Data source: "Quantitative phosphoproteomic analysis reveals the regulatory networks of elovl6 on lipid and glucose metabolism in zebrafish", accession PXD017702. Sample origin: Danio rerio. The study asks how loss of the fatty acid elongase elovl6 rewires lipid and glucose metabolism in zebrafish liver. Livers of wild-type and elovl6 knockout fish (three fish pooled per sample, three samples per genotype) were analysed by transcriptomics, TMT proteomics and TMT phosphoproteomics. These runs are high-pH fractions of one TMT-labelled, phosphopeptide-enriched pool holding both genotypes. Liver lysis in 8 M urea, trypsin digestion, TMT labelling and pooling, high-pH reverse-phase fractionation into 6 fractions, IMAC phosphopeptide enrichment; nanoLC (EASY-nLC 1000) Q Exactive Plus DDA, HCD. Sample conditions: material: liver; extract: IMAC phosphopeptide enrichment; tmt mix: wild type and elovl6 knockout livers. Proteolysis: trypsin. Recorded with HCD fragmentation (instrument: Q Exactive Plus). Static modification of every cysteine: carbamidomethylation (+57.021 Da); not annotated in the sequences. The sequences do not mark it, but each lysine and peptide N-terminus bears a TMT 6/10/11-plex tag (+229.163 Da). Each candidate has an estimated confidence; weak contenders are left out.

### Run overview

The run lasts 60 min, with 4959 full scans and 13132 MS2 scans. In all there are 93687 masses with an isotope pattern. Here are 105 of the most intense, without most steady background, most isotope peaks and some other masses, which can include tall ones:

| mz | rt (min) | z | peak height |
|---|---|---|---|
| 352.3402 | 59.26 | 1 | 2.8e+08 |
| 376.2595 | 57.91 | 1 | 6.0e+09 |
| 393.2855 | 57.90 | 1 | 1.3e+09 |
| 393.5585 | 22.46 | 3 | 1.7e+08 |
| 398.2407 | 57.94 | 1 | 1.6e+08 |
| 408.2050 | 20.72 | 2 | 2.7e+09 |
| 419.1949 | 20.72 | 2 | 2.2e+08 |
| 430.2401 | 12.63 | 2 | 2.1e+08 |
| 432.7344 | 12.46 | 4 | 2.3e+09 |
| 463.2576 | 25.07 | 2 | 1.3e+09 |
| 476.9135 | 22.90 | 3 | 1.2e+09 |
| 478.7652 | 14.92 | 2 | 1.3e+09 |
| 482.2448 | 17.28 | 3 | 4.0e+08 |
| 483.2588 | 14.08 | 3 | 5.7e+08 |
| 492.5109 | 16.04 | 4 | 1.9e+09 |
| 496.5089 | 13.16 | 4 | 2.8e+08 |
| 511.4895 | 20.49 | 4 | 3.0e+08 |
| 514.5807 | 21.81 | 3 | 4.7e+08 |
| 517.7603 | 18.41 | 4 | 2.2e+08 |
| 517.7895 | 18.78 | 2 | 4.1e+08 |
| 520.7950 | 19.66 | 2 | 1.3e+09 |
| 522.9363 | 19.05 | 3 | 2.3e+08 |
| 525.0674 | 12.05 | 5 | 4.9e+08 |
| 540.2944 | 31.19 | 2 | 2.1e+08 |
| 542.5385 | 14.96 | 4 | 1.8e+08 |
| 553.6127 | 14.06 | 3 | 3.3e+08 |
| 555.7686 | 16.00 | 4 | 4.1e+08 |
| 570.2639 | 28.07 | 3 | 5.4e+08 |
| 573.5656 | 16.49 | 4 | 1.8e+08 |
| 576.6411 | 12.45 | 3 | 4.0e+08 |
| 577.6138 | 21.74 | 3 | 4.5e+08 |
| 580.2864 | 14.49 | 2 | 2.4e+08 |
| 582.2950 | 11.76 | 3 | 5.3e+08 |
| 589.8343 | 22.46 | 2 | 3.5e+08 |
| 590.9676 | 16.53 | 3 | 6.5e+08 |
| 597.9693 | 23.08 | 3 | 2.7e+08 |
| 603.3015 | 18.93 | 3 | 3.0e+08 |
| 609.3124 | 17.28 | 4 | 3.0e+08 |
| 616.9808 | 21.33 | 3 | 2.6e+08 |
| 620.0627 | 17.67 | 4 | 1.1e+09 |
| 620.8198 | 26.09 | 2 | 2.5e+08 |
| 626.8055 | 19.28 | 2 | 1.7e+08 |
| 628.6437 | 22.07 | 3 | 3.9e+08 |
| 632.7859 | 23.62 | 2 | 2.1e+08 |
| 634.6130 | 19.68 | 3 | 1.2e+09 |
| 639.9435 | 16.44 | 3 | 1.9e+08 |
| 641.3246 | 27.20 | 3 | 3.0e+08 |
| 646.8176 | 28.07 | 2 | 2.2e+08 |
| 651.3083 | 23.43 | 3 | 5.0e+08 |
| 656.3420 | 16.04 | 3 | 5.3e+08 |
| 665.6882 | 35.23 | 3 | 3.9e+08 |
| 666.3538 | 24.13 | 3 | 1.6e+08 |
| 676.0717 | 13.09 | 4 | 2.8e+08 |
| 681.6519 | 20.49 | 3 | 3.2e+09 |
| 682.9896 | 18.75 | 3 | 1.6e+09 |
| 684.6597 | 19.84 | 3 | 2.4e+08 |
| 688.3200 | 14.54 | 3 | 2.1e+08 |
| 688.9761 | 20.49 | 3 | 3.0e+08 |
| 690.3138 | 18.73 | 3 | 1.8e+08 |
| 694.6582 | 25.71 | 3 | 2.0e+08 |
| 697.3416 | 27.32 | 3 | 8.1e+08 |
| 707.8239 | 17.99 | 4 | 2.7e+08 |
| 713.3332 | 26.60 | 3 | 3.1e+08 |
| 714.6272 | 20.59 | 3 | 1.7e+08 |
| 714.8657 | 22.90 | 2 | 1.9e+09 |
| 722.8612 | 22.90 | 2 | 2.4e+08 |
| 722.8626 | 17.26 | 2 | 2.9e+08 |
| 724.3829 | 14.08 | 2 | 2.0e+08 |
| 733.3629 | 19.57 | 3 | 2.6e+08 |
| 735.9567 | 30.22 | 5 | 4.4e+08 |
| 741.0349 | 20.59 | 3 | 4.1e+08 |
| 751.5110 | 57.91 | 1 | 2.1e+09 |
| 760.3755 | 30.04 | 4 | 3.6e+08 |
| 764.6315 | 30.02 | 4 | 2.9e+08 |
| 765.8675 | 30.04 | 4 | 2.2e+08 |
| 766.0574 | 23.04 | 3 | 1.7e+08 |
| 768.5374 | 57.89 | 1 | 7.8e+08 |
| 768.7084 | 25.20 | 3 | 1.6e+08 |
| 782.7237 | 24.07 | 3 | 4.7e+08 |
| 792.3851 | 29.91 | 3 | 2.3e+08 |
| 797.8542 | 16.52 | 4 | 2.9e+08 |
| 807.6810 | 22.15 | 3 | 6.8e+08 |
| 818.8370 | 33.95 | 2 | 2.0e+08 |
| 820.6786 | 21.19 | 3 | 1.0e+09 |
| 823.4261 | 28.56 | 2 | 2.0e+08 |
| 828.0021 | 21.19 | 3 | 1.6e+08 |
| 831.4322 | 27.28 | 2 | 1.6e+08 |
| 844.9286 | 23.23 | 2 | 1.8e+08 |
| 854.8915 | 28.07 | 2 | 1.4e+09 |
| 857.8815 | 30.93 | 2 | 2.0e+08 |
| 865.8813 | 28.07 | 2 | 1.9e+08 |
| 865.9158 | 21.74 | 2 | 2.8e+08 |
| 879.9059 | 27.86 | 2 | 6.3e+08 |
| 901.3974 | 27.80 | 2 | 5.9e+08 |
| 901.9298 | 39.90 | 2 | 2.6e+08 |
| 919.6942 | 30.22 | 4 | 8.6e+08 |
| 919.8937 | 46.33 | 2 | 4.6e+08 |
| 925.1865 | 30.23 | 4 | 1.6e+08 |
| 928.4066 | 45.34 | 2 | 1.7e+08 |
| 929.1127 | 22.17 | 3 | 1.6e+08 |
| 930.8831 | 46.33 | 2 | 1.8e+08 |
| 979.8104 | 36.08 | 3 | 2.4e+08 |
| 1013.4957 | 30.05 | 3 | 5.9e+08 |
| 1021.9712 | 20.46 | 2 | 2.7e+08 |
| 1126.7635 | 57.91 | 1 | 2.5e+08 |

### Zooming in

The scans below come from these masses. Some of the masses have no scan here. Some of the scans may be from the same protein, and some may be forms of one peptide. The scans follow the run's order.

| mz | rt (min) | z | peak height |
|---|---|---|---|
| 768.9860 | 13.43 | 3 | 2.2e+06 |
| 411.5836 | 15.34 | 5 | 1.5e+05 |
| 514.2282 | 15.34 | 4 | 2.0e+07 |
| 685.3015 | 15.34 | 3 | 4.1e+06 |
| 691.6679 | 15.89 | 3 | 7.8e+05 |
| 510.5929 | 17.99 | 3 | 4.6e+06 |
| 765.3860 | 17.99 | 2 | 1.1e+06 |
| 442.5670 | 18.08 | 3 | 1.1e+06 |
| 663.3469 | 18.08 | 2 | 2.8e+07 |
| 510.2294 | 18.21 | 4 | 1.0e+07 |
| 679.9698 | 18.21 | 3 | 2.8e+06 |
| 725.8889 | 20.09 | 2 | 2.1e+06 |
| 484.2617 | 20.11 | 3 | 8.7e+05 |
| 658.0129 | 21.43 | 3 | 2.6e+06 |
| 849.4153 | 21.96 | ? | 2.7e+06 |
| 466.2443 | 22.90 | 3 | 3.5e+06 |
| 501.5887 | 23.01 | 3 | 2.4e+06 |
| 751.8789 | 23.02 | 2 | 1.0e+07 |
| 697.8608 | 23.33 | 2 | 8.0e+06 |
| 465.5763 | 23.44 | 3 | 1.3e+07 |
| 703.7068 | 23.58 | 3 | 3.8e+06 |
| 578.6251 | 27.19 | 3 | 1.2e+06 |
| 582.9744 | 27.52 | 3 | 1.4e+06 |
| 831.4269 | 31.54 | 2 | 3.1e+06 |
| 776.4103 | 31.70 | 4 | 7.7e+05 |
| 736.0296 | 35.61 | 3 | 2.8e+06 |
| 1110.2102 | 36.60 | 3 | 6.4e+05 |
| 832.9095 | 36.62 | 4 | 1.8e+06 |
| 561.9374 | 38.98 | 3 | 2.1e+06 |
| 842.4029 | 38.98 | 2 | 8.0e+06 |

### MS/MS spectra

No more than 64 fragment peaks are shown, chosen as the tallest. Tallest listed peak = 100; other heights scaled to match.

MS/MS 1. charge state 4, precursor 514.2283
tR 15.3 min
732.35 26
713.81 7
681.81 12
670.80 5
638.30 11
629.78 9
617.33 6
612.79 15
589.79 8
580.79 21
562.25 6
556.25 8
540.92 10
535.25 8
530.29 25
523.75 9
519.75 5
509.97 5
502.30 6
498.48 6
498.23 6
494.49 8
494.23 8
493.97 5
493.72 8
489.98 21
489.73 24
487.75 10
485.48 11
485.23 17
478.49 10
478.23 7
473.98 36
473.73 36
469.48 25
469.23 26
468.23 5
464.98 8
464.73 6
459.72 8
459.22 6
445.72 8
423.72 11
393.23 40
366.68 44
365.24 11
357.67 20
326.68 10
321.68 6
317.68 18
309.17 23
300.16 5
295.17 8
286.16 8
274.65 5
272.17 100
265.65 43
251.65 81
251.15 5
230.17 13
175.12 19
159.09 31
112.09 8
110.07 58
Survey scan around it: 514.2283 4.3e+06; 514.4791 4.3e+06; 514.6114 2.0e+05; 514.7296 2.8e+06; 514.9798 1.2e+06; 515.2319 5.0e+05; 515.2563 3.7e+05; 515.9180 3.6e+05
Ions assigned: imm(H) = 110.07; imm(R-NH3) = 112.09; imm(W) = 159.09; y1 = 175.12; cleaved tag = 230.17; b2 2+ = 265.65; y2 = 272.17; b3-H2O 2+ = 300.16; b3 2+ = 309.17; y5-H3PO4 2+ = 317.68; b4-H2O 2+ = 357.67; a1 = 365.24; b4 2+ = 366.68; b1 = 393.23; b5 2+ = 459.72; p-H3PO4 4+ = 489.73; p-H3PO4 4+ M+1 = 489.98; p-CH4SO 4+ = 498.23; p-CH4SO 4+ M+1 = 498.48; a2 = 502.30; p-NH3 4+ = 509.97; y8-H3PO4 2+ = 519.75; b6 2+ = 523.75; b2 = 530.29; y9-H3PO4 2+ = 612.79; b3 = 617.33; y11-H3PO4 2+ = 713.81; b4 = 732.35
Ranking: {"YHSDWQM[Oxidation]EHRS[Phospho]PR": "99%"}
Protein: Chromodomain-helicase-DNA-binding protein 1 isoform X1 (chd1, A0A8M3B604)

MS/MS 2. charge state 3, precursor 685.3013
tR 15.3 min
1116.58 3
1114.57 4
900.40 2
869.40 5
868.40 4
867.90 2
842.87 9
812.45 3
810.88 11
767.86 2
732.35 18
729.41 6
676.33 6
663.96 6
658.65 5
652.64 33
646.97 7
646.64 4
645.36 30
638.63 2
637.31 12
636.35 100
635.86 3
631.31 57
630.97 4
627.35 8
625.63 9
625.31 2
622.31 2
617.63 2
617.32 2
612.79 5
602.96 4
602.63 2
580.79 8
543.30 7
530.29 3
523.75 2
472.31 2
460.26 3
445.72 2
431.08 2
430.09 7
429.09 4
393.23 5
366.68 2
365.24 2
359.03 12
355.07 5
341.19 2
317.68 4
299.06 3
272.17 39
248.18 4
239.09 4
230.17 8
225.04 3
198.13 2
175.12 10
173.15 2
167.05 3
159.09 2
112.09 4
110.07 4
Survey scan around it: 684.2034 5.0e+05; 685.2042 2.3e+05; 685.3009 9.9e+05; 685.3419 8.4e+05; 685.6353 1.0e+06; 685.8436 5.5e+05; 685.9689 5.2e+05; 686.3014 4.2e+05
The same neutral mass as scan 1, in a different charge state and at about the same time. Recurring here: scan 1's b1, b2, b3, b4, b4 2+, b6 2+, y1 and y2.
Ions assigned: imm(H) = 110.07; imm(R-NH3) = 112.09; imm(W) = 159.09; y1 = 175.12; cleaved tag = 230.17; y2 = 272.17; y5-H3PO4 2+ = 317.68; y3-H3PO4 = 341.19; a1 = 365.24; b4 2+ = 366.68; b1 = 393.23; b6 2+ = 523.75; b2 = 530.29; y9-H3PO4 2+ = 612.79; b3 = 617.32; p-H3PO4 3+ = 652.64; p-CH4SO 3+ = 663.96; b4 = 732.35; b11-H3PO4 2+ = 842.87
Ranking: {"YHSDWQM[Oxidation]EHRS[Phospho]PR": "99%"}
Protein: Chromodomain-helicase-DNA-binding protein 1 isoform X1 (chd1, A0A8M3B604)

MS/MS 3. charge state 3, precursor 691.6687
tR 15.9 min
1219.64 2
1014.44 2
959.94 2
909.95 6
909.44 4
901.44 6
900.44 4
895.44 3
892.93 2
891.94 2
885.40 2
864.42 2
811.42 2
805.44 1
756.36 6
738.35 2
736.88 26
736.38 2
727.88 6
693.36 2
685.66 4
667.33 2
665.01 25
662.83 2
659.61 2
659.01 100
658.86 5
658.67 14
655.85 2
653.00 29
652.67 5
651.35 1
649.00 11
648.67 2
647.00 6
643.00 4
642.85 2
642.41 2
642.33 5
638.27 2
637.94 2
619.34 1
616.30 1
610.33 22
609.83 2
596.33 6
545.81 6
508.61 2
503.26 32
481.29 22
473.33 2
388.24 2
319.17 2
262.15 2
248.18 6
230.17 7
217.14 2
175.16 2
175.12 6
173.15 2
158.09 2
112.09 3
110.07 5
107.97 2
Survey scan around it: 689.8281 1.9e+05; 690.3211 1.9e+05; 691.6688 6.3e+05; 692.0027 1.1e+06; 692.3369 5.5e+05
Ions assigned: imm(R-NH3) = 112.09; y1-NH3 = 158.09; y1 = 175.12; cleaved tag = 230.17; y3 = 319.17; b2 = 388.24; b5 2+ = 481.29; y5 = 503.26; b6 2+ = 545.81; b7 2+ = 610.33; b8 2+ = 658.86; p-H3PO4 3+ = 659.01; p-H2O 3+ = 685.66; b9-H2O 2+ = 693.36; b10-H3PO4 2+ = 736.88; y8-H3PO4 = 756.36; y9-H3PO4 = 885.40; y10-H3PO4 = 1014.44
Ranking: {"SATKDEEPSS[Phospho]PSSGR": "70%", "SATKDEEPS[Phospho]SPSSGR": "25%"}
The fragments leave the site open.
Protein: Structure-specific endonuclease subunit SLX4 (slx4, A0A8M1RN23)

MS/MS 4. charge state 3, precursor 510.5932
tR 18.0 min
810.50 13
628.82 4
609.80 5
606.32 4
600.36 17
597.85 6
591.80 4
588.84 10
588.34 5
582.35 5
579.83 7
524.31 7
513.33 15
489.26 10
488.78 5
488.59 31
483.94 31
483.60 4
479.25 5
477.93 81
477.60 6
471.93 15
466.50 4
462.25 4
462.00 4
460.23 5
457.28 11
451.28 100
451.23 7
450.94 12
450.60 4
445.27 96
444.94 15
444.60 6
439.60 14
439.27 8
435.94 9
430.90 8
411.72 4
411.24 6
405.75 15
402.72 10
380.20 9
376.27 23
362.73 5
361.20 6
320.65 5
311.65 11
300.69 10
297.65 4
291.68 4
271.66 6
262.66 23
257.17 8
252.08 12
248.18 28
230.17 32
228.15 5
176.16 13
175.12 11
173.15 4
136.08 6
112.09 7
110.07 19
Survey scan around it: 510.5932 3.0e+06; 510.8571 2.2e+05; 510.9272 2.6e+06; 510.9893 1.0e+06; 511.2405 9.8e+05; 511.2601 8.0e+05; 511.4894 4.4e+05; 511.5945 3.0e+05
Ions assigned: imm(H) = 110.07; imm(R-NH3) = 112.09; b2-H3PO4 2+ = 228.15; cleaved tag = 230.17; y2 2+ = 257.17; y3-H2O 2+ = 291.68; y3 2+ = 300.69; b3-H3PO4 2+ = 311.65; y1 = 376.27; y5 2+ = 405.75; b6-H3PO4 2+ = 460.23; p-H3PO4 3+ = 477.93; y2 = 513.33; y3-H2O = 582.35; y3 = 600.36; y5 = 810.50
Ranking: {"S[Phospho]RS[Phospho]PLSHK": "99%"}
Protein: CWC25 spliceosome-associated protein homolog (cwc25, Q7ZVW8)

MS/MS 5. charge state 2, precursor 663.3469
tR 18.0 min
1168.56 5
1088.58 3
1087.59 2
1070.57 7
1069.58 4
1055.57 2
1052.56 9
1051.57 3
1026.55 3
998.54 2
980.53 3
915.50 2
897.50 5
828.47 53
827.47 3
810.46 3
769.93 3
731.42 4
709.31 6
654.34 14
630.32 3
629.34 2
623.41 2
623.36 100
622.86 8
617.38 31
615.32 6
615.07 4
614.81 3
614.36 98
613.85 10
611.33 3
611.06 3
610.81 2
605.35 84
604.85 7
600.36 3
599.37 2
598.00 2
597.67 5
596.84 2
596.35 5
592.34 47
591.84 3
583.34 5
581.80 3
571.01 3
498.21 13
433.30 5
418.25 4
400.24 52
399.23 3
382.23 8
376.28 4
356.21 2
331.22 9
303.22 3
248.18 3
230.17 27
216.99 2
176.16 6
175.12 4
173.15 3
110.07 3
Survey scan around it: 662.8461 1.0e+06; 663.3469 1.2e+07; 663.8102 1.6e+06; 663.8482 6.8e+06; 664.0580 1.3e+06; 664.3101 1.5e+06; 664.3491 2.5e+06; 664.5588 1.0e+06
Ions assigned: cleaved tag = 230.17; a1 = 303.22; b1 = 331.22; y1 = 376.28; b2-H3PO4 = 400.24; y2 = 433.30; b2 = 498.21; y4-H2O = 599.37; y4-NH3 = 600.36; b4-H3PO4 = 611.33; p-H3PO4 2+ = 614.36; y4 = 617.38; p-H2O 2+ = 654.34; b4 = 709.31; y5 = 731.42; y6-H2O = 810.46; y6 = 828.47; y7-H3PO4 = 897.50
Ranking: {"TS[Phospho]PNPSGK": "99%"}
Protein: Ribosome-binding protein 1a (rrbp1a, B8A4D7)

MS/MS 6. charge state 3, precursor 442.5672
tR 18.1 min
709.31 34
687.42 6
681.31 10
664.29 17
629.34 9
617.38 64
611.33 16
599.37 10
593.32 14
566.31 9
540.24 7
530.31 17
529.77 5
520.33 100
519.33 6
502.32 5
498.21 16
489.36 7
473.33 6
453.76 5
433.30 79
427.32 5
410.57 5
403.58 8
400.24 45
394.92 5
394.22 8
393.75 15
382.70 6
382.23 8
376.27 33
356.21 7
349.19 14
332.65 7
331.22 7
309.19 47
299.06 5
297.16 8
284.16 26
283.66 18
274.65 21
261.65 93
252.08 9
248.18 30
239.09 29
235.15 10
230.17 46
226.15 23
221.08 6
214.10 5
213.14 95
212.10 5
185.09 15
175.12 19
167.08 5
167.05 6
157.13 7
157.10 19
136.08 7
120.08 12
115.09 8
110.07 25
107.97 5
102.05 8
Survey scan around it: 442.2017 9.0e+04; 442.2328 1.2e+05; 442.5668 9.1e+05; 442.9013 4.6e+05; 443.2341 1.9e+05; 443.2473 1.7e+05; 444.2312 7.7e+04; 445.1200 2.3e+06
Same neutral mass as scan 5, in a different charge state and at about the same time. The peaks in common include scan 5's b1, b2, b4, y1, y2 and y4.
Ions assigned: cleaved tag = 230.17; y4 2+ = 309.19; b1 = 331.22; y1 = 376.27; b2-H3PO4 = 400.24; y2 = 433.30; b2 = 498.21; y3-H2O = 502.32; y3 = 520.33; y4-H2O = 599.37; b4-H3PO4 = 611.33; y4 = 617.38; a4 = 681.31; b4 = 709.31
Ranking: {"TS[Phospho]PNPSGK": "98%"}
Protein: Ribosome-binding protein 1a (rrbp1a, B8A4D7)

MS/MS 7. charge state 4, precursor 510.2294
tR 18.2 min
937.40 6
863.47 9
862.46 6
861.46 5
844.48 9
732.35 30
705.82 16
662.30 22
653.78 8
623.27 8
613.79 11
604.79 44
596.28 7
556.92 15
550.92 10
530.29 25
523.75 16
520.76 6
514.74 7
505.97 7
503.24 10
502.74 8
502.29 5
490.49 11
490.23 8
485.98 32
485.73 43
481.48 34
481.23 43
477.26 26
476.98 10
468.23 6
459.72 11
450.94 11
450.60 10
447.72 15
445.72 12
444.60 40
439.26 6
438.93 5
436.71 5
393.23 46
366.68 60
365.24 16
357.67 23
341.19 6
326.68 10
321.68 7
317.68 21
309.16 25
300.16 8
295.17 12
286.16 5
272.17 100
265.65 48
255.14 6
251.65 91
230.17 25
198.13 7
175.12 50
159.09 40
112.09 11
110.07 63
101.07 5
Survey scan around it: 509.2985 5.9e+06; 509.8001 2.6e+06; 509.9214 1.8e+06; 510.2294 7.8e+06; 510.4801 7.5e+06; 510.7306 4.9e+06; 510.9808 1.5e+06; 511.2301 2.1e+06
Compared with scan 2, this peptide measures about 15.99 Da lighter. Shared peaks include that scan's b1, b2, b4, b4 2+, b6 2+, y1 and y2.
Ions assigned: imm(Q) = 101.07; imm(H) = 110.07; imm(R-NH3) = 112.09; imm(W) = 159.09; y1 = 175.12; cleaved tag = 230.17; y2-NH3 = 255.14; b2 2+ = 265.65; y2 = 272.17; b3-H2O 2+ = 300.16; b3 2+ = 309.16; y5-H3PO4 2+ = 317.68; y3-H3PO4 = 341.19; b4-H2O 2+ = 357.67; a1 = 365.24; b4 2+ = 366.68; b1 = 393.23; y7-H3PO4 2+ = 447.72; b5 2+ = 459.72; p-H3PO4 4+ = 485.73; p-H3PO4 4+ M+1 = 485.98; a2 = 502.29; p-NH3 4+ = 505.97; b6-H2O 2+ = 514.74; b6 2+ = 523.75; b2 = 530.29; y9-H3PO4 2+ = 604.79; b8 2+ = 653.78; y10-H3PO4 2+ = 662.30; y11-H3PO4 2+ = 705.82; b4 = 732.35
Ranking: {"YHSDWQMEHRS[Phospho]PR": "99%"}
Protein: Chromodomain-helicase-DNA-binding protein 1 isoform X1 (chd1, A0A8M3B604)

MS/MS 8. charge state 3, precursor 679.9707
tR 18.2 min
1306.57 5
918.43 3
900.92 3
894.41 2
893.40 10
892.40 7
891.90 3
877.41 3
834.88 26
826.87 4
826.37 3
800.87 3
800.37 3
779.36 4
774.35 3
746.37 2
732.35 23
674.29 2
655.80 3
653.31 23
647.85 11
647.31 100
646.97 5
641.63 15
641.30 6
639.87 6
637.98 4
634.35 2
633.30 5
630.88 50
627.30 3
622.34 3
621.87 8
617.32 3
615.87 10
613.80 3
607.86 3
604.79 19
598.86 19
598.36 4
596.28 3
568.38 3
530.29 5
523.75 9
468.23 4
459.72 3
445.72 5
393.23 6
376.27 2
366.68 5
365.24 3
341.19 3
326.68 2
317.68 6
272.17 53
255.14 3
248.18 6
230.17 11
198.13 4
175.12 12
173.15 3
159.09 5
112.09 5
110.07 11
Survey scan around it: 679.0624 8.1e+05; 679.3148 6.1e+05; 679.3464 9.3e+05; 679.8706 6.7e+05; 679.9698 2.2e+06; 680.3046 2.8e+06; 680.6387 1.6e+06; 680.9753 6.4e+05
The same neutral mass as scan 7, at another charge and at about the same time. Recurring here: that scan's b1, b2, b4, b4 2+, b5 2+, b6 2+, y1 and y2.
Ions assigned: imm(H) = 110.07; imm(R-NH3) = 112.09; imm(W) = 159.09; y1 = 175.12; cleaved tag = 230.17; y2-NH3 = 255.14; y2 = 272.17; y5-H3PO4 2+ = 317.68; y3-H3PO4 = 341.19; a1 = 365.24; b4 2+ = 366.68; b1 = 393.23; b5 2+ = 459.72; b6 2+ = 523.75; b2 = 530.29; y9-H3PO4 2+ = 604.79; b3 = 617.32; y5-H3PO4 = 634.35; p-H3PO4 3+ = 647.31; p-NH3 3+ = 674.29; b4 = 732.35; y12-H3PO4 2+ = 774.35; b10 2+ = 800.37; b10 2+ M+1 = 800.87; b11-H3PO4 2+ = 834.88; b5 = 918.43; b8 = 1306.57
Ranking: {"YHSDWQMEHRS[Phospho]PR": "99%"}
Protein: Chromodomain-helicase-DNA-binding protein 1 isoform X1 (chd1, A0A8M3B604)

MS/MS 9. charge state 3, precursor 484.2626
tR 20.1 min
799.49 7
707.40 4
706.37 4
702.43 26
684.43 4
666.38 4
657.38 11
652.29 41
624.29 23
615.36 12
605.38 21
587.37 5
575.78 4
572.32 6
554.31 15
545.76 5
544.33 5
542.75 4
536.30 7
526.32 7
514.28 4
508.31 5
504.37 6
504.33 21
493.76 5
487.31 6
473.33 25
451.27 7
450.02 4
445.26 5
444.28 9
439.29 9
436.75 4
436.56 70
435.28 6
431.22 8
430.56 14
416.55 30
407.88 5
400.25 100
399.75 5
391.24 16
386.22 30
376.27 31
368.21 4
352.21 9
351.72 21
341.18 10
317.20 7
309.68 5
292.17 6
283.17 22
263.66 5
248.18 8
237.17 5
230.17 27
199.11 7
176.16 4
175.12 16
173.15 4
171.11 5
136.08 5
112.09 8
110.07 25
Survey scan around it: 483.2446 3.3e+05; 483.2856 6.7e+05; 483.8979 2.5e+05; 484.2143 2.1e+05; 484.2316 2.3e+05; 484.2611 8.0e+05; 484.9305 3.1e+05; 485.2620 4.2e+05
Ions assigned: internal PT-CO = 171.11; internal PT = 199.11; cleaved tag = 230.17; b1 = 317.20; y4 2+ = 351.72; y1 = 376.27; b2-H3PO4 = 386.22; y5-H2O 2+ = 391.24; y5 2+ = 400.25; y2-NH3 = 487.31; y2 = 504.33; b4-H3PO4 = 554.31; y3-H2O = 587.37; y3 = 605.38; a4 = 624.29; b4 = 652.29; y4-H2O = 684.43; y4 = 702.43; y5 = 799.49
Ranking: {"SS[Phospho]PAPPTQK": "98%"}
Protein: Ribosome-binding protein 1a (rrbp1a, B8A4D7)

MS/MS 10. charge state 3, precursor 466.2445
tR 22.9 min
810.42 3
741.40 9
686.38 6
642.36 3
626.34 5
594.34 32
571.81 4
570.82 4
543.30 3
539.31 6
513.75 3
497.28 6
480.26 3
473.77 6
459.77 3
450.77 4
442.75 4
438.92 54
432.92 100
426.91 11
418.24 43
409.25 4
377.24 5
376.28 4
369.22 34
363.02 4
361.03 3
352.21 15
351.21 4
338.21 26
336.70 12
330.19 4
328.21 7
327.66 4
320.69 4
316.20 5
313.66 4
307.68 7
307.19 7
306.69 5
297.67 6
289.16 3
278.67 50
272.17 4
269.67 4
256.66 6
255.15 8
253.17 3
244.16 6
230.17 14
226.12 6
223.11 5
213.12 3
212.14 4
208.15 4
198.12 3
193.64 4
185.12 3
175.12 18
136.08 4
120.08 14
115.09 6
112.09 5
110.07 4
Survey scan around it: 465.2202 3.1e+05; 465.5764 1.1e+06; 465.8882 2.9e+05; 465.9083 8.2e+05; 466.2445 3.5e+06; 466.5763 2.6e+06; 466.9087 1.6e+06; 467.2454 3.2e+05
Ions assigned: imm(R-NH3) = 112.09; imm(F) = 120.08; y1 = 175.12; y3 2+ = 185.12; b1 2+ = 193.64; internal PQ-CO = 198.12; internal PQ = 226.12; b2 2+ = 244.16; y2-NH3 = 255.15; y2 = 272.17; b3-H3PO4 2+ = 278.67; y5-NH3 2+ = 289.16; y5 2+ = 297.67; b3 2+ = 327.66; y3-H2O = 351.21; b4-H3PO4 2+ = 352.21; y3 = 369.22; p-H3PO4 3+ = 432.92; y4-NH3 = 480.26; y4 = 497.28; b6 2+ = 513.75; y5 = 594.34; y6 = 741.40; y7-H3PO4 = 810.42
Ranking: {"RTS[Phospho]FPQPPR selected as M+2": "95%"}
Protein: WAS/WASL-interacting protein family member 1a (wipf1a, F1QZL9)

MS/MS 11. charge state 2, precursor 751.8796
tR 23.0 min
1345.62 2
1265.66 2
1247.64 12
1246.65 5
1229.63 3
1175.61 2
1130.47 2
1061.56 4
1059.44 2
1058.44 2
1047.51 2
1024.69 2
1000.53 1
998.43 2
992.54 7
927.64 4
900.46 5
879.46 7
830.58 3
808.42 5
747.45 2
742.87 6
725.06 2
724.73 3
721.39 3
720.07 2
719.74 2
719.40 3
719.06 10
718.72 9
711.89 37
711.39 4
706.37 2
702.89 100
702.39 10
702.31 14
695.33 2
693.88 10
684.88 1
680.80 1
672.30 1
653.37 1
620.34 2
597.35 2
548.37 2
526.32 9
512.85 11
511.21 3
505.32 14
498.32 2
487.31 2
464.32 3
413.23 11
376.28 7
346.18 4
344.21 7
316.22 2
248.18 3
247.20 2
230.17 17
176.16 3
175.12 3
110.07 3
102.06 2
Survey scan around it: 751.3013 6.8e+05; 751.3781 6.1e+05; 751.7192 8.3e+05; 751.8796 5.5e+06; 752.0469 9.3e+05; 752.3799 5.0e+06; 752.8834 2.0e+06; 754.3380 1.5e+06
Ions assigned: imm(E) = 102.06; cleaved tag = 230.17; a1 = 316.22; b1 = 344.21; y1 = 376.28; b2-H3PO4 = 413.23; y2-H2O = 487.31; y2 = 505.32; b2 = 511.21; b3-H3PO4 = 526.32; b4-H3PO4 = 597.35; y3 = 620.34; b4 = 695.33; p-H3PO4 2+ = 702.89; y4 = 721.39; p-H2O 2+ = 742.87; y5 = 808.42; y6 = 879.46; b7-H3PO4 = 900.46; y7 = 992.54; b7 = 998.43; y8-H3PO4 = 1061.56
Ranking: {"NS[Phospho]LASTDEK": "99%"}
Protein: Low-density lipoprotein receptor-related protein 1 isoform X1 (lrp1ab, A0A8M9PTJ2)

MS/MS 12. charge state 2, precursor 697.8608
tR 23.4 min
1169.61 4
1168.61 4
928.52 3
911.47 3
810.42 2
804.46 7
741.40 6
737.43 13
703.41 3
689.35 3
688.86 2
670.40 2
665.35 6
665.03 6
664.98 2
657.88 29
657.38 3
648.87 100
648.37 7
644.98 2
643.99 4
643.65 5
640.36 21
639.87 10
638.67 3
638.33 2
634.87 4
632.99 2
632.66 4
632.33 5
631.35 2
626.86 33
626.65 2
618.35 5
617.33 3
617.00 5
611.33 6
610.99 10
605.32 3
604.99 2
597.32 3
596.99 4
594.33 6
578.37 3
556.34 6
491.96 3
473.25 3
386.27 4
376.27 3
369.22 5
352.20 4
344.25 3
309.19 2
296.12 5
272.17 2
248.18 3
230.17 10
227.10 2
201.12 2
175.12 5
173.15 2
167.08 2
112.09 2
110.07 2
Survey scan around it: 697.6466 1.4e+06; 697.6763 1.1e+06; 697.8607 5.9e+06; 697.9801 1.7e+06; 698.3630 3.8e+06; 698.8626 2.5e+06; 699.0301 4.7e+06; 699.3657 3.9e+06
Ions assigned: imm(R-NH3) = 112.09; y1 = 175.12; cleaved tag = 230.17; y2 = 272.17; y3-NH3 = 352.20; y3 = 369.22; b1 = 386.27; b3-H3PO4 = 556.34; y5 = 594.33; p-H3PO4 2+ = 648.87; p-H2O 2+ = 688.86; p-NH3 2+ = 689.35; b4-H3PO4 = 703.41; y6 = 741.40; y7-H3PO4 = 810.42; y8-H3PO4 = 911.47; b6-H3PO4 = 928.52
Ranking: {"RTS[Phospho]FPQPPR": "90%", "RT[Phospho]SFPQPPR": "5%"}
The fragments leave the site open.
Protein: WAS/WASL-interacting protein family member 1a (wipf1a, F1QZL9)

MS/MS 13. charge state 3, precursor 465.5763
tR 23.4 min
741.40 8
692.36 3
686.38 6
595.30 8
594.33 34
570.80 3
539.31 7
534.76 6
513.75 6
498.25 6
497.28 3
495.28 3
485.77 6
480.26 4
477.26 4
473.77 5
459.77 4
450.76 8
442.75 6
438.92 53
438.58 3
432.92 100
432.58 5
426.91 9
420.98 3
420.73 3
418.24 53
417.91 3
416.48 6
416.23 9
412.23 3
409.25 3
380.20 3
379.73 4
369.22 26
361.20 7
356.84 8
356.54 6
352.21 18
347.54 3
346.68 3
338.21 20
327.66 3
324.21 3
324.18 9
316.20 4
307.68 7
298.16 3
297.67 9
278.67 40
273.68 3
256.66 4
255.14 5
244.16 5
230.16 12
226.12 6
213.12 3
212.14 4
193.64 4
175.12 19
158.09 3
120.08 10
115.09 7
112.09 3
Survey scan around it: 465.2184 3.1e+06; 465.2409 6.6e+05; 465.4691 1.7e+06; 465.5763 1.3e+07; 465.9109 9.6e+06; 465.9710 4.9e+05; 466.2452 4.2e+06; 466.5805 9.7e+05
The same neutral mass as scan 12, at another charge and at about the same time. Shared peaks include scan 12's y1, y3, y5 and y6.
Ions assigned: imm(R-NH3) = 112.09; imm(F) = 120.08; y1-NH3 = 158.09; y1 = 175.12; b1 2+ = 193.64; internal PQ = 226.12; b2 2+ = 244.16; y2-NH3 = 255.14; b3-H3PO4 2+ = 278.67; y5 2+ = 297.67; b3 2+ = 327.66; b4-H3PO4 2+ = 352.21; y3 = 369.22; p-H3PO4 3+ = 432.92; y4-NH3 = 480.26; y4 = 497.28; b6 2+ = 513.75; y5 = 594.33; y6 = 741.40
Ranking: {"RTS[Phospho]FPQPPR": "95%"}
Protein: WAS/WASL-interacting protein family member 1a (wipf1a, F1QZL9)

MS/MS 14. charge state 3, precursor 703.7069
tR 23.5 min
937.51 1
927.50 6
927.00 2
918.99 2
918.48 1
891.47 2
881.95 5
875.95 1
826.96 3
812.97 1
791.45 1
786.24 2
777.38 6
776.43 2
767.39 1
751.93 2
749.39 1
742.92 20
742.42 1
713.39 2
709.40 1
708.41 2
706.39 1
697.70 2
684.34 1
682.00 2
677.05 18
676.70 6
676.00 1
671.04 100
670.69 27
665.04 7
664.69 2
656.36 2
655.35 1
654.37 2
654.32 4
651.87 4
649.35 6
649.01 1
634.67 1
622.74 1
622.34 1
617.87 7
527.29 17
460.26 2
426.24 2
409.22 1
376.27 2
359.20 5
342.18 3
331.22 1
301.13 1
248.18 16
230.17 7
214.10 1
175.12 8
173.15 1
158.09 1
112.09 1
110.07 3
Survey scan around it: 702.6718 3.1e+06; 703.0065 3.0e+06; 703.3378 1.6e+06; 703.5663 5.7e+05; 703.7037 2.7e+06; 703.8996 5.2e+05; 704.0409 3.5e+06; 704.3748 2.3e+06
Ions assigned: imm(R-NH3) = 112.09; y1-NH3 = 158.09; y1 = 175.12; cleaved tag = 230.17; b1 = 331.22; y3-NH3 = 342.18; y3 = 359.20; b2 = 460.26; y5 = 527.29; y10-H3PO4 2+ = 617.87; b8 2+ = 651.87; p-H3PO4 3+ = 671.04; p-H2O 3+ = 697.70; b9 2+ = 708.41; y7-H3PO4 = 709.40; b10-H3PO4 2+ = 742.92; a5 = 749.39; y13-H3PO4 2+ = 776.43; b5 = 777.38; b11-H3PO4 2+ = 791.45; b12-H3PO4 2+ = 826.96; b12 2+ = 875.95
Ranking: {"TESTEPAKLS[Phospho]PAPSR": "99%"}
Protein: Homeobox and leucine zipper encoding a (homeza, Q1ED06)

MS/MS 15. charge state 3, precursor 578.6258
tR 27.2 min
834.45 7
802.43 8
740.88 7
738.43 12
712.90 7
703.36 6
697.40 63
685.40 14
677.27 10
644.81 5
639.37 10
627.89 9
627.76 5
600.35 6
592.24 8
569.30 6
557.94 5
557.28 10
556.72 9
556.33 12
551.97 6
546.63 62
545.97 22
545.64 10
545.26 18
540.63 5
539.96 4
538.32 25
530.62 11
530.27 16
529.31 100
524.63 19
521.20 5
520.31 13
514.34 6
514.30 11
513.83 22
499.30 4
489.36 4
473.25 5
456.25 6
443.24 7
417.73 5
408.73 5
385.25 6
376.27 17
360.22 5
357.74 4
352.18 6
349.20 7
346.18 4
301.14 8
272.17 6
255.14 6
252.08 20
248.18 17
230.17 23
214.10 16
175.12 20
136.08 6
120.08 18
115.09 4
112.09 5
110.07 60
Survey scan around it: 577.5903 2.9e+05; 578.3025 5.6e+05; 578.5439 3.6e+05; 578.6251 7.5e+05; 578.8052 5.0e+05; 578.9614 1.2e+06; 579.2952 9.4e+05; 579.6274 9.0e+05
Ions assigned: imm(H) = 110.07; imm(R-NH3) = 112.09; y1 = 175.12; cleaved tag = 230.17; y2-NH3 = 255.14; y2 = 272.17; y6 2+ = 349.20; y3 = 385.25; y7-H2O 2+ = 408.73; y7 2+ = 417.73; b3-H3PO4 = 443.24; y4 = 499.30; p-H3PO4 3+ = 545.97; b4-H3PO4 = 556.33; b9-H3PO4 2+ = 569.30; y5 = 600.35; y6 = 697.40; b5-H3PO4 = 703.36; b6-H3PO4 = 802.43; y7 = 834.45
Ranking: {"S[Phospho]GSIM[Oxidation]VHPTNLPR": "50%", "SGS[Phospho]IM[Oxidation]VHPTNLPR": "50%"}
The fragments leave the site open.
Protein: Glucagon receptor isoform X1 (gcgra, A0AC58J3M4)

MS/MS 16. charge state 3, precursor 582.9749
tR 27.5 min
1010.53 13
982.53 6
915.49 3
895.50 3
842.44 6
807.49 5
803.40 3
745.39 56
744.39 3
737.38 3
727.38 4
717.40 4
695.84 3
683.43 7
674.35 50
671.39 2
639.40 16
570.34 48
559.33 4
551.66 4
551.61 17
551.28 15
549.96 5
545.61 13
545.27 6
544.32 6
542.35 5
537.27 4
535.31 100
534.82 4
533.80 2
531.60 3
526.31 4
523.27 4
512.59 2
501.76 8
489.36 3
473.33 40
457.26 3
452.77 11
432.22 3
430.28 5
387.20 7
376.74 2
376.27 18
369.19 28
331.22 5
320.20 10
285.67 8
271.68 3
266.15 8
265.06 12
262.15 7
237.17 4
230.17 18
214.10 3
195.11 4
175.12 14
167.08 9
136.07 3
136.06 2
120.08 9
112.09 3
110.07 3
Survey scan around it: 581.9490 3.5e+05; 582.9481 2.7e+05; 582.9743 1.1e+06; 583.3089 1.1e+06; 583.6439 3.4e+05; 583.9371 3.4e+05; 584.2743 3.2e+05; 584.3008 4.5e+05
Ions assigned: internal PP = 195.11; cleaved tag = 230.17; y2 2+ = 237.17; internal PS[Phospho] = 265.06; internal APP = 266.15; y3-H3PO4 2+ = 271.68; y4-H3PO4 2+ = 320.20; b1 = 331.22; y4 2+ = 369.19; y1 = 376.27; b2 = 430.28; y7-H3PO4 2+ = 452.77; y2 = 473.33; y7 2+ = 501.76; y3-H3PO4 = 542.35; b3 = 559.33; y4-H3PO4 = 639.40; b4 = 674.35; a5 = 717.40; b5-H2O = 727.38; y4 = 737.38; b5 = 745.39; y6-H3PO4 = 807.49; b6 = 842.44; a8 = 982.53; b8 = 1010.53
Ranking: {"TVEDAPPAPS[Phospho]PK": "99%"}
Protein: Ribosome-binding protein 1a (rrbp1a, B8A4D7)

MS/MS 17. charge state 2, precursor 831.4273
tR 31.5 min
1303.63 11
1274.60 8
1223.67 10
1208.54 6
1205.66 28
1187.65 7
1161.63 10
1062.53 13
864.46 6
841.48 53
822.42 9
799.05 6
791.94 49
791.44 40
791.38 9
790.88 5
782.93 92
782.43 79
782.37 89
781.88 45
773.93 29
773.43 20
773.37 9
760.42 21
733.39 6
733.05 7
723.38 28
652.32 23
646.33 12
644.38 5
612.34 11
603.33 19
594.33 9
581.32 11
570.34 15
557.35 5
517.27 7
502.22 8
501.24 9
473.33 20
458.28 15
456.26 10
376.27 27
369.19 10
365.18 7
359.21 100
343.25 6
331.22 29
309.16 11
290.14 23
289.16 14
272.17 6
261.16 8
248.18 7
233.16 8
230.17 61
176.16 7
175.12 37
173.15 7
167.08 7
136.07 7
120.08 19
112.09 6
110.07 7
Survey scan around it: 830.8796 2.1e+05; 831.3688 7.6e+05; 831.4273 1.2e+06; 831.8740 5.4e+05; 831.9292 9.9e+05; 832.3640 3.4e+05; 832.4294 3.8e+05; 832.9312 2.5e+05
Ions assigned: imm(R-NH3) = 112.09; y1 = 175.12; cleaved tag = 230.17; a1 = 331.22; b1 = 359.21; b2 = 456.26; y12-H3PO4 2+ = 603.33; y12 2+ = 652.32; b5-H3PO4 = 723.38; p-H3PO4 2+ = 782.43; p-H3PO4 2+ M+1 = 782.93; p-H2O 2+ = 822.42; y8 = 841.48; y12-H3PO4 = 1205.66; y12 = 1303.63
Ranking: {"EPPTS[Phospho]PNSALIAR": "80%", "EPPT[Phospho]SPNSALIAR": "5%"}
The fragments leave the site open.
Protein: Nuclear receptor coactivator 1 isoform X1 (ncoa1, A0A8M9PTD7)

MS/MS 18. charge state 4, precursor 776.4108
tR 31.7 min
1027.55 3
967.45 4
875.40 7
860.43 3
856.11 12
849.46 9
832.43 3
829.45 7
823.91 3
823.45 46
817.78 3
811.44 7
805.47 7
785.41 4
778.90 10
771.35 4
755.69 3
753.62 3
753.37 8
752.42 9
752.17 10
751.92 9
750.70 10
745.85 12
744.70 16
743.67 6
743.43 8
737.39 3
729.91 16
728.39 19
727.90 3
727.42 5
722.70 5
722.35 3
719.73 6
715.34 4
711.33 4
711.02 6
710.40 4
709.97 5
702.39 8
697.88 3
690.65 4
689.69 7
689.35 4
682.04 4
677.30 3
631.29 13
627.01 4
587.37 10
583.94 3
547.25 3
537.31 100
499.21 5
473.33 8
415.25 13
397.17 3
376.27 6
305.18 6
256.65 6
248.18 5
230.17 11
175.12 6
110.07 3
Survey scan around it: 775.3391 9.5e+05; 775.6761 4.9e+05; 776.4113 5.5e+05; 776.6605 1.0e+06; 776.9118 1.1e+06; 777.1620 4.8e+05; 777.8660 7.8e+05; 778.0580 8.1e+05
Ions assigned: y1 = 175.12; cleaved tag = 230.17; b3 = 415.25; y5 = 537.31; p-H3PO4 4+ = 751.92; p-H3PO4 4+ M+1 = 752.17; b14-NH3 2+ = 752.42; b22 3+ = 785.41; b7 = 805.47; b24 3+ = 856.11
Ranking: {"GGAPPPVPPPNRPGGSGRPS[Phospho]LVPDPPAPR": "30%", "GGAPPPVPPPNRPGGS[Phospho]GRPSLVPDPPAPR": "30%"}
The fragments leave the site open.
Protein: WAS/WASL-interacting protein family member 1a (wipf1a, F1QZL9), if the peptide is right

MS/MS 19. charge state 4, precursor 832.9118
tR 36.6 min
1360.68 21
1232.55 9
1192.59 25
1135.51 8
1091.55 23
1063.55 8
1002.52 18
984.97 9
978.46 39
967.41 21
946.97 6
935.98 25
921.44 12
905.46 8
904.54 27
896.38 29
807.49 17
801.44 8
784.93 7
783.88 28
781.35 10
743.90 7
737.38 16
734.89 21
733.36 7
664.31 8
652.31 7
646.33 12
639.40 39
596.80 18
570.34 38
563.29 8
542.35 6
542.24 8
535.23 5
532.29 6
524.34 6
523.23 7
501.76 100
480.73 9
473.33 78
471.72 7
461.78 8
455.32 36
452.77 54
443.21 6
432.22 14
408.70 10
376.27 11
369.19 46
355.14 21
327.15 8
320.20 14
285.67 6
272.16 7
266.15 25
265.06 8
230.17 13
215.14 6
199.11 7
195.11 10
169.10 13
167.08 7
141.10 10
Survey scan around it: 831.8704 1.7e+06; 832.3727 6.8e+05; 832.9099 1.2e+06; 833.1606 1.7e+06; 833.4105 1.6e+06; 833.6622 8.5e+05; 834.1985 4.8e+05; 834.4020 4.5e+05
Relative to scan 16, the neutral mass is about 1581.72 Da heavier. The peaks in common include scan 16's y1, y2, y4, y4 2+ and y7 2+.
Ions assigned: internal PA-CO = 141.10; internal PA = 169.10; internal PP = 195.11; internal TP = 199.11; internal IT = 215.14; cleaved tag = 230.17; internal PS[Phospho] = 265.06; internal PAP = 266.15; internal GIT = 272.16; y4-H3PO4 2+ = 320.20; internal PPC = 355.14; y4 2+ = 369.19; y1 = 376.27; y7-H3PO4 2+ = 452.77; y2-H2O = 455.32; y2 = 473.33; y7 2+ = 501.76; internal PAPPC = 523.23; b3 = 532.29; internal PTVED = 542.24; y3-H3PO4 = 542.35; y4-H3PO4 = 639.40; b4 = 646.33; internal PPCPTV = 652.31; b5 = 733.36; y4 = 737.38; y6-H3PO4 = 807.49; y7-H3PO4 = 904.54; y6 = 905.46; b7 = 921.44; y16-H3PO4 2+ = 935.98; b8 = 978.46; y16 2+ = 984.97; y7 = 1002.52; a9 = 1063.55; b9 = 1091.55; b10 = 1192.59; b12 = 1360.68
Ranking: {"SSQNSTSGITPAPPCPTVEDAPPAPS[Phospho]PK": "99%"}
Protein: Ribosome-binding protein 1a (rrbp1a, B8A4D7)

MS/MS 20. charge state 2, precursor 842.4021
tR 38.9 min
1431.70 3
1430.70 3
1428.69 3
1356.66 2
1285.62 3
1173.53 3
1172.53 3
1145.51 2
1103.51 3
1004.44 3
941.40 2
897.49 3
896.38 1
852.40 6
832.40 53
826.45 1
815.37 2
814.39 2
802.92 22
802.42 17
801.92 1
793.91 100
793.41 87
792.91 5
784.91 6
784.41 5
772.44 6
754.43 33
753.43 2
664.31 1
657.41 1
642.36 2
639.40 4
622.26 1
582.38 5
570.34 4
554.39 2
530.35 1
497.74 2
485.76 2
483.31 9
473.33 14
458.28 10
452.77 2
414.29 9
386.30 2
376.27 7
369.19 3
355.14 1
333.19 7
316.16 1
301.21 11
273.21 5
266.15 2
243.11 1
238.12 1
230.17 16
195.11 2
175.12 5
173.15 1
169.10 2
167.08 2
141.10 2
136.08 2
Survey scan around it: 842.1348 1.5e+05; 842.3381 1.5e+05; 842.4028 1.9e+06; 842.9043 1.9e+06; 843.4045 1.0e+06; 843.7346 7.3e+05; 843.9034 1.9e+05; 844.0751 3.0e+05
Ions assigned: y1 = 175.12; cleaved tag = 230.17; a1 = 273.21; b1 = 301.21; y3-NH3 = 316.16; y3 = 333.19; a2 = 386.30; b2 = 414.29; b3-H3PO4 = 483.31; b4-H3PO4 = 582.38; y5 = 622.26; b5-H3PO4 = 639.40; b6-H3PO4 = 754.43; p-H3PO4 2+ = 793.41; p-H3PO4 2+ M+1 = 793.91; y7-H2O = 814.39; y7-NH3 = 815.37; y7 = 832.40; b6 = 852.40; y9 = 1004.44; y10 = 1103.51; y11-H3PO4 = 1172.53; y11-H3PO4 M+1 = 1173.53; y12-H3PO4 = 1285.62
Ranking: {"AIS[Phospho]VGDPLCEGTR": "99%"}
Protein: 4-trimethylaminobutyraldehyde dehydrogenase A (aldh9a1a, Q7ZVB2)

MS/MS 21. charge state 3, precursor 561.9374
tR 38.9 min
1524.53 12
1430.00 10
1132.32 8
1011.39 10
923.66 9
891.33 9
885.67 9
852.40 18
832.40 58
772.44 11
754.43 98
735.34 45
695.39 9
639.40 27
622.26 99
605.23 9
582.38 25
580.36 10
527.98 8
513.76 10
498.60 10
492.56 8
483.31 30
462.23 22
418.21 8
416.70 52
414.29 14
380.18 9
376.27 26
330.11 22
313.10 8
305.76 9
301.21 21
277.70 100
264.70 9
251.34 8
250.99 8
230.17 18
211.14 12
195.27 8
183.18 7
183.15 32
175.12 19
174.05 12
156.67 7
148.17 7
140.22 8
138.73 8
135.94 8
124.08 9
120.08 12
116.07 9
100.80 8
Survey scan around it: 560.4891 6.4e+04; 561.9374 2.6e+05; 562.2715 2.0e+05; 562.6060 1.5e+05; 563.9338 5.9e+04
The same neutral mass as scan 20, in a different charge state and at about the same time. The peaks in common include scan 20's b1, b2, b6, y1, y5 and y7.
Ions assigned: y1 = 175.12; internal PL-CO = 183.15; internal PL = 211.14; cleaved tag = 230.17; b1 = 301.21; b2 = 414.29; y7 2+ = 416.70; y4 = 462.23; b3-H3PO4 = 483.31; b4-H3PO4 = 582.38; y5-NH3 = 605.23; y5 = 622.26; b5-H3PO4 = 639.40; y6 = 735.34; b6-H3PO4 = 754.43; y7 = 832.40; b6 = 852.40
Ranking: {"AIS[Phospho]VGDPLCEGTR": "99%"}
Protein: 4-trimethylaminobutyraldehyde dehydrogenase A (aldh9a1a, Q7ZVB2)

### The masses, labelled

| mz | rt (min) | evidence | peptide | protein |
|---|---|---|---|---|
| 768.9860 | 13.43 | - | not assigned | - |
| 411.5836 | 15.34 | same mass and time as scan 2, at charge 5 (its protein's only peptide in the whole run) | YHSDWQM[Oxidation]EHRS[Phospho]PR | chd1 (rests on one peptide) |
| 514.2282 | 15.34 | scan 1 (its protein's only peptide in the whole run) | YHSDWQM[Oxidation]EHRS[Phospho]PR | chd1 (rests on one peptide) |
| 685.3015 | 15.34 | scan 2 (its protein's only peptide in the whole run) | YHSDWQM[Oxidation]EHRS[Phospho]PR | chd1 (rests on one peptide) |
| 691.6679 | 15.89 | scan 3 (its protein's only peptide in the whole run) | SATKDEEPSS[Phospho]PSSGR (site uncertain) | slx4 (rests on one peptide) |
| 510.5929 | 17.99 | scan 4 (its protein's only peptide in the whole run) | S[Phospho]RS[Phospho]PLSHK | cwc25 (rests on one peptide) |
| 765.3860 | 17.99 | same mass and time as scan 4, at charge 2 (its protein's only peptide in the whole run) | S[Phospho]RS[Phospho]PLSHK | cwc25 (rests on one peptide) |
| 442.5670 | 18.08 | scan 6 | TS[Phospho]PNPSGK | rrbp1a |
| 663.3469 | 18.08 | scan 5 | TS[Phospho]PNPSGK | rrbp1a |
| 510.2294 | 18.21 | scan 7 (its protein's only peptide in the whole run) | YHSDWQMEHRS[Phospho]PR | chd1 (rests on one peptide) |
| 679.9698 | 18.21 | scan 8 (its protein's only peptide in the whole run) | YHSDWQMEHRS[Phospho]PR | chd1 (rests on one peptide) |
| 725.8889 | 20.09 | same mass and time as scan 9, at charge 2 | SS[Phospho]PAPPTQK | rrbp1a |
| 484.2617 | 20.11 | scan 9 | SS[Phospho]PAPPTQK | rrbp1a |
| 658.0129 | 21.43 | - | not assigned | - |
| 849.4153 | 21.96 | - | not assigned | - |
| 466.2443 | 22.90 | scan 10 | RTS[Phospho]FPQPPR selected as M+2 | wipf1a |
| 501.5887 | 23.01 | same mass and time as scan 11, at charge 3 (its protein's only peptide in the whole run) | NS[Phospho]LASTDEK | lrp1ab (rests on one peptide) |
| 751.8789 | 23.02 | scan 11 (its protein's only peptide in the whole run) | NS[Phospho]LASTDEK | lrp1ab (rests on one peptide) |
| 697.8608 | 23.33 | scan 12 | RTS[Phospho]FPQPPR (site uncertain) | wipf1a |
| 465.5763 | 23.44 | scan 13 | RTS[Phospho]FPQPPR | wipf1a |
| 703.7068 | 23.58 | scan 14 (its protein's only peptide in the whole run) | TESTEPAKLS[Phospho]PAPSR | homeza (rests on one peptide) |
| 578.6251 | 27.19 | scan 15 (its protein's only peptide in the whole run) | S[Phospho]GSIM[Oxidation]VHPTNLPR (site uncertain) | gcgra (rests on one peptide) |
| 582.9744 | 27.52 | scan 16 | TVEDAPPAPS[Phospho]PK | rrbp1a |
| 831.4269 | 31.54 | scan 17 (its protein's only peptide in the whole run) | EPPTS[Phospho]PNSALIAR (site uncertain) | ncoa1 (rests on one peptide) |
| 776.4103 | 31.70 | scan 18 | GGAPPPVPPPNRPGGSGRPS[Phospho]LVPDPPAPR (only a guess) | wipf1a, if the peptide is right |
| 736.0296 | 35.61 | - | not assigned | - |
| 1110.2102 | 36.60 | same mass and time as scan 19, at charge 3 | SSQNSTSGITPAPPCPTVEDAPPAPS[Phospho]PK | rrbp1a |
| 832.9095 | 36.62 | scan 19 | SSQNSTSGITPAPPCPTVEDAPPAPS[Phospho]PK | rrbp1a |
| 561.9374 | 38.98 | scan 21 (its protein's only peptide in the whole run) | AIS[Phospho]VGDPLCEGTR | aldh9a1a (rests on one peptide) |
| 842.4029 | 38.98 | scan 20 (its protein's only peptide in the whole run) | AIS[Phospho]VGDPLCEGTR | aldh9a1a (rests on one peptide) |

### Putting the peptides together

- Scans 5, 6, 9, 16 and 19: 4 peptides of Ribosome-binding protein 1a (rrbp1a, B8A4D7). These scans cover residues 197-213 and 392-419 of its 1336 residues.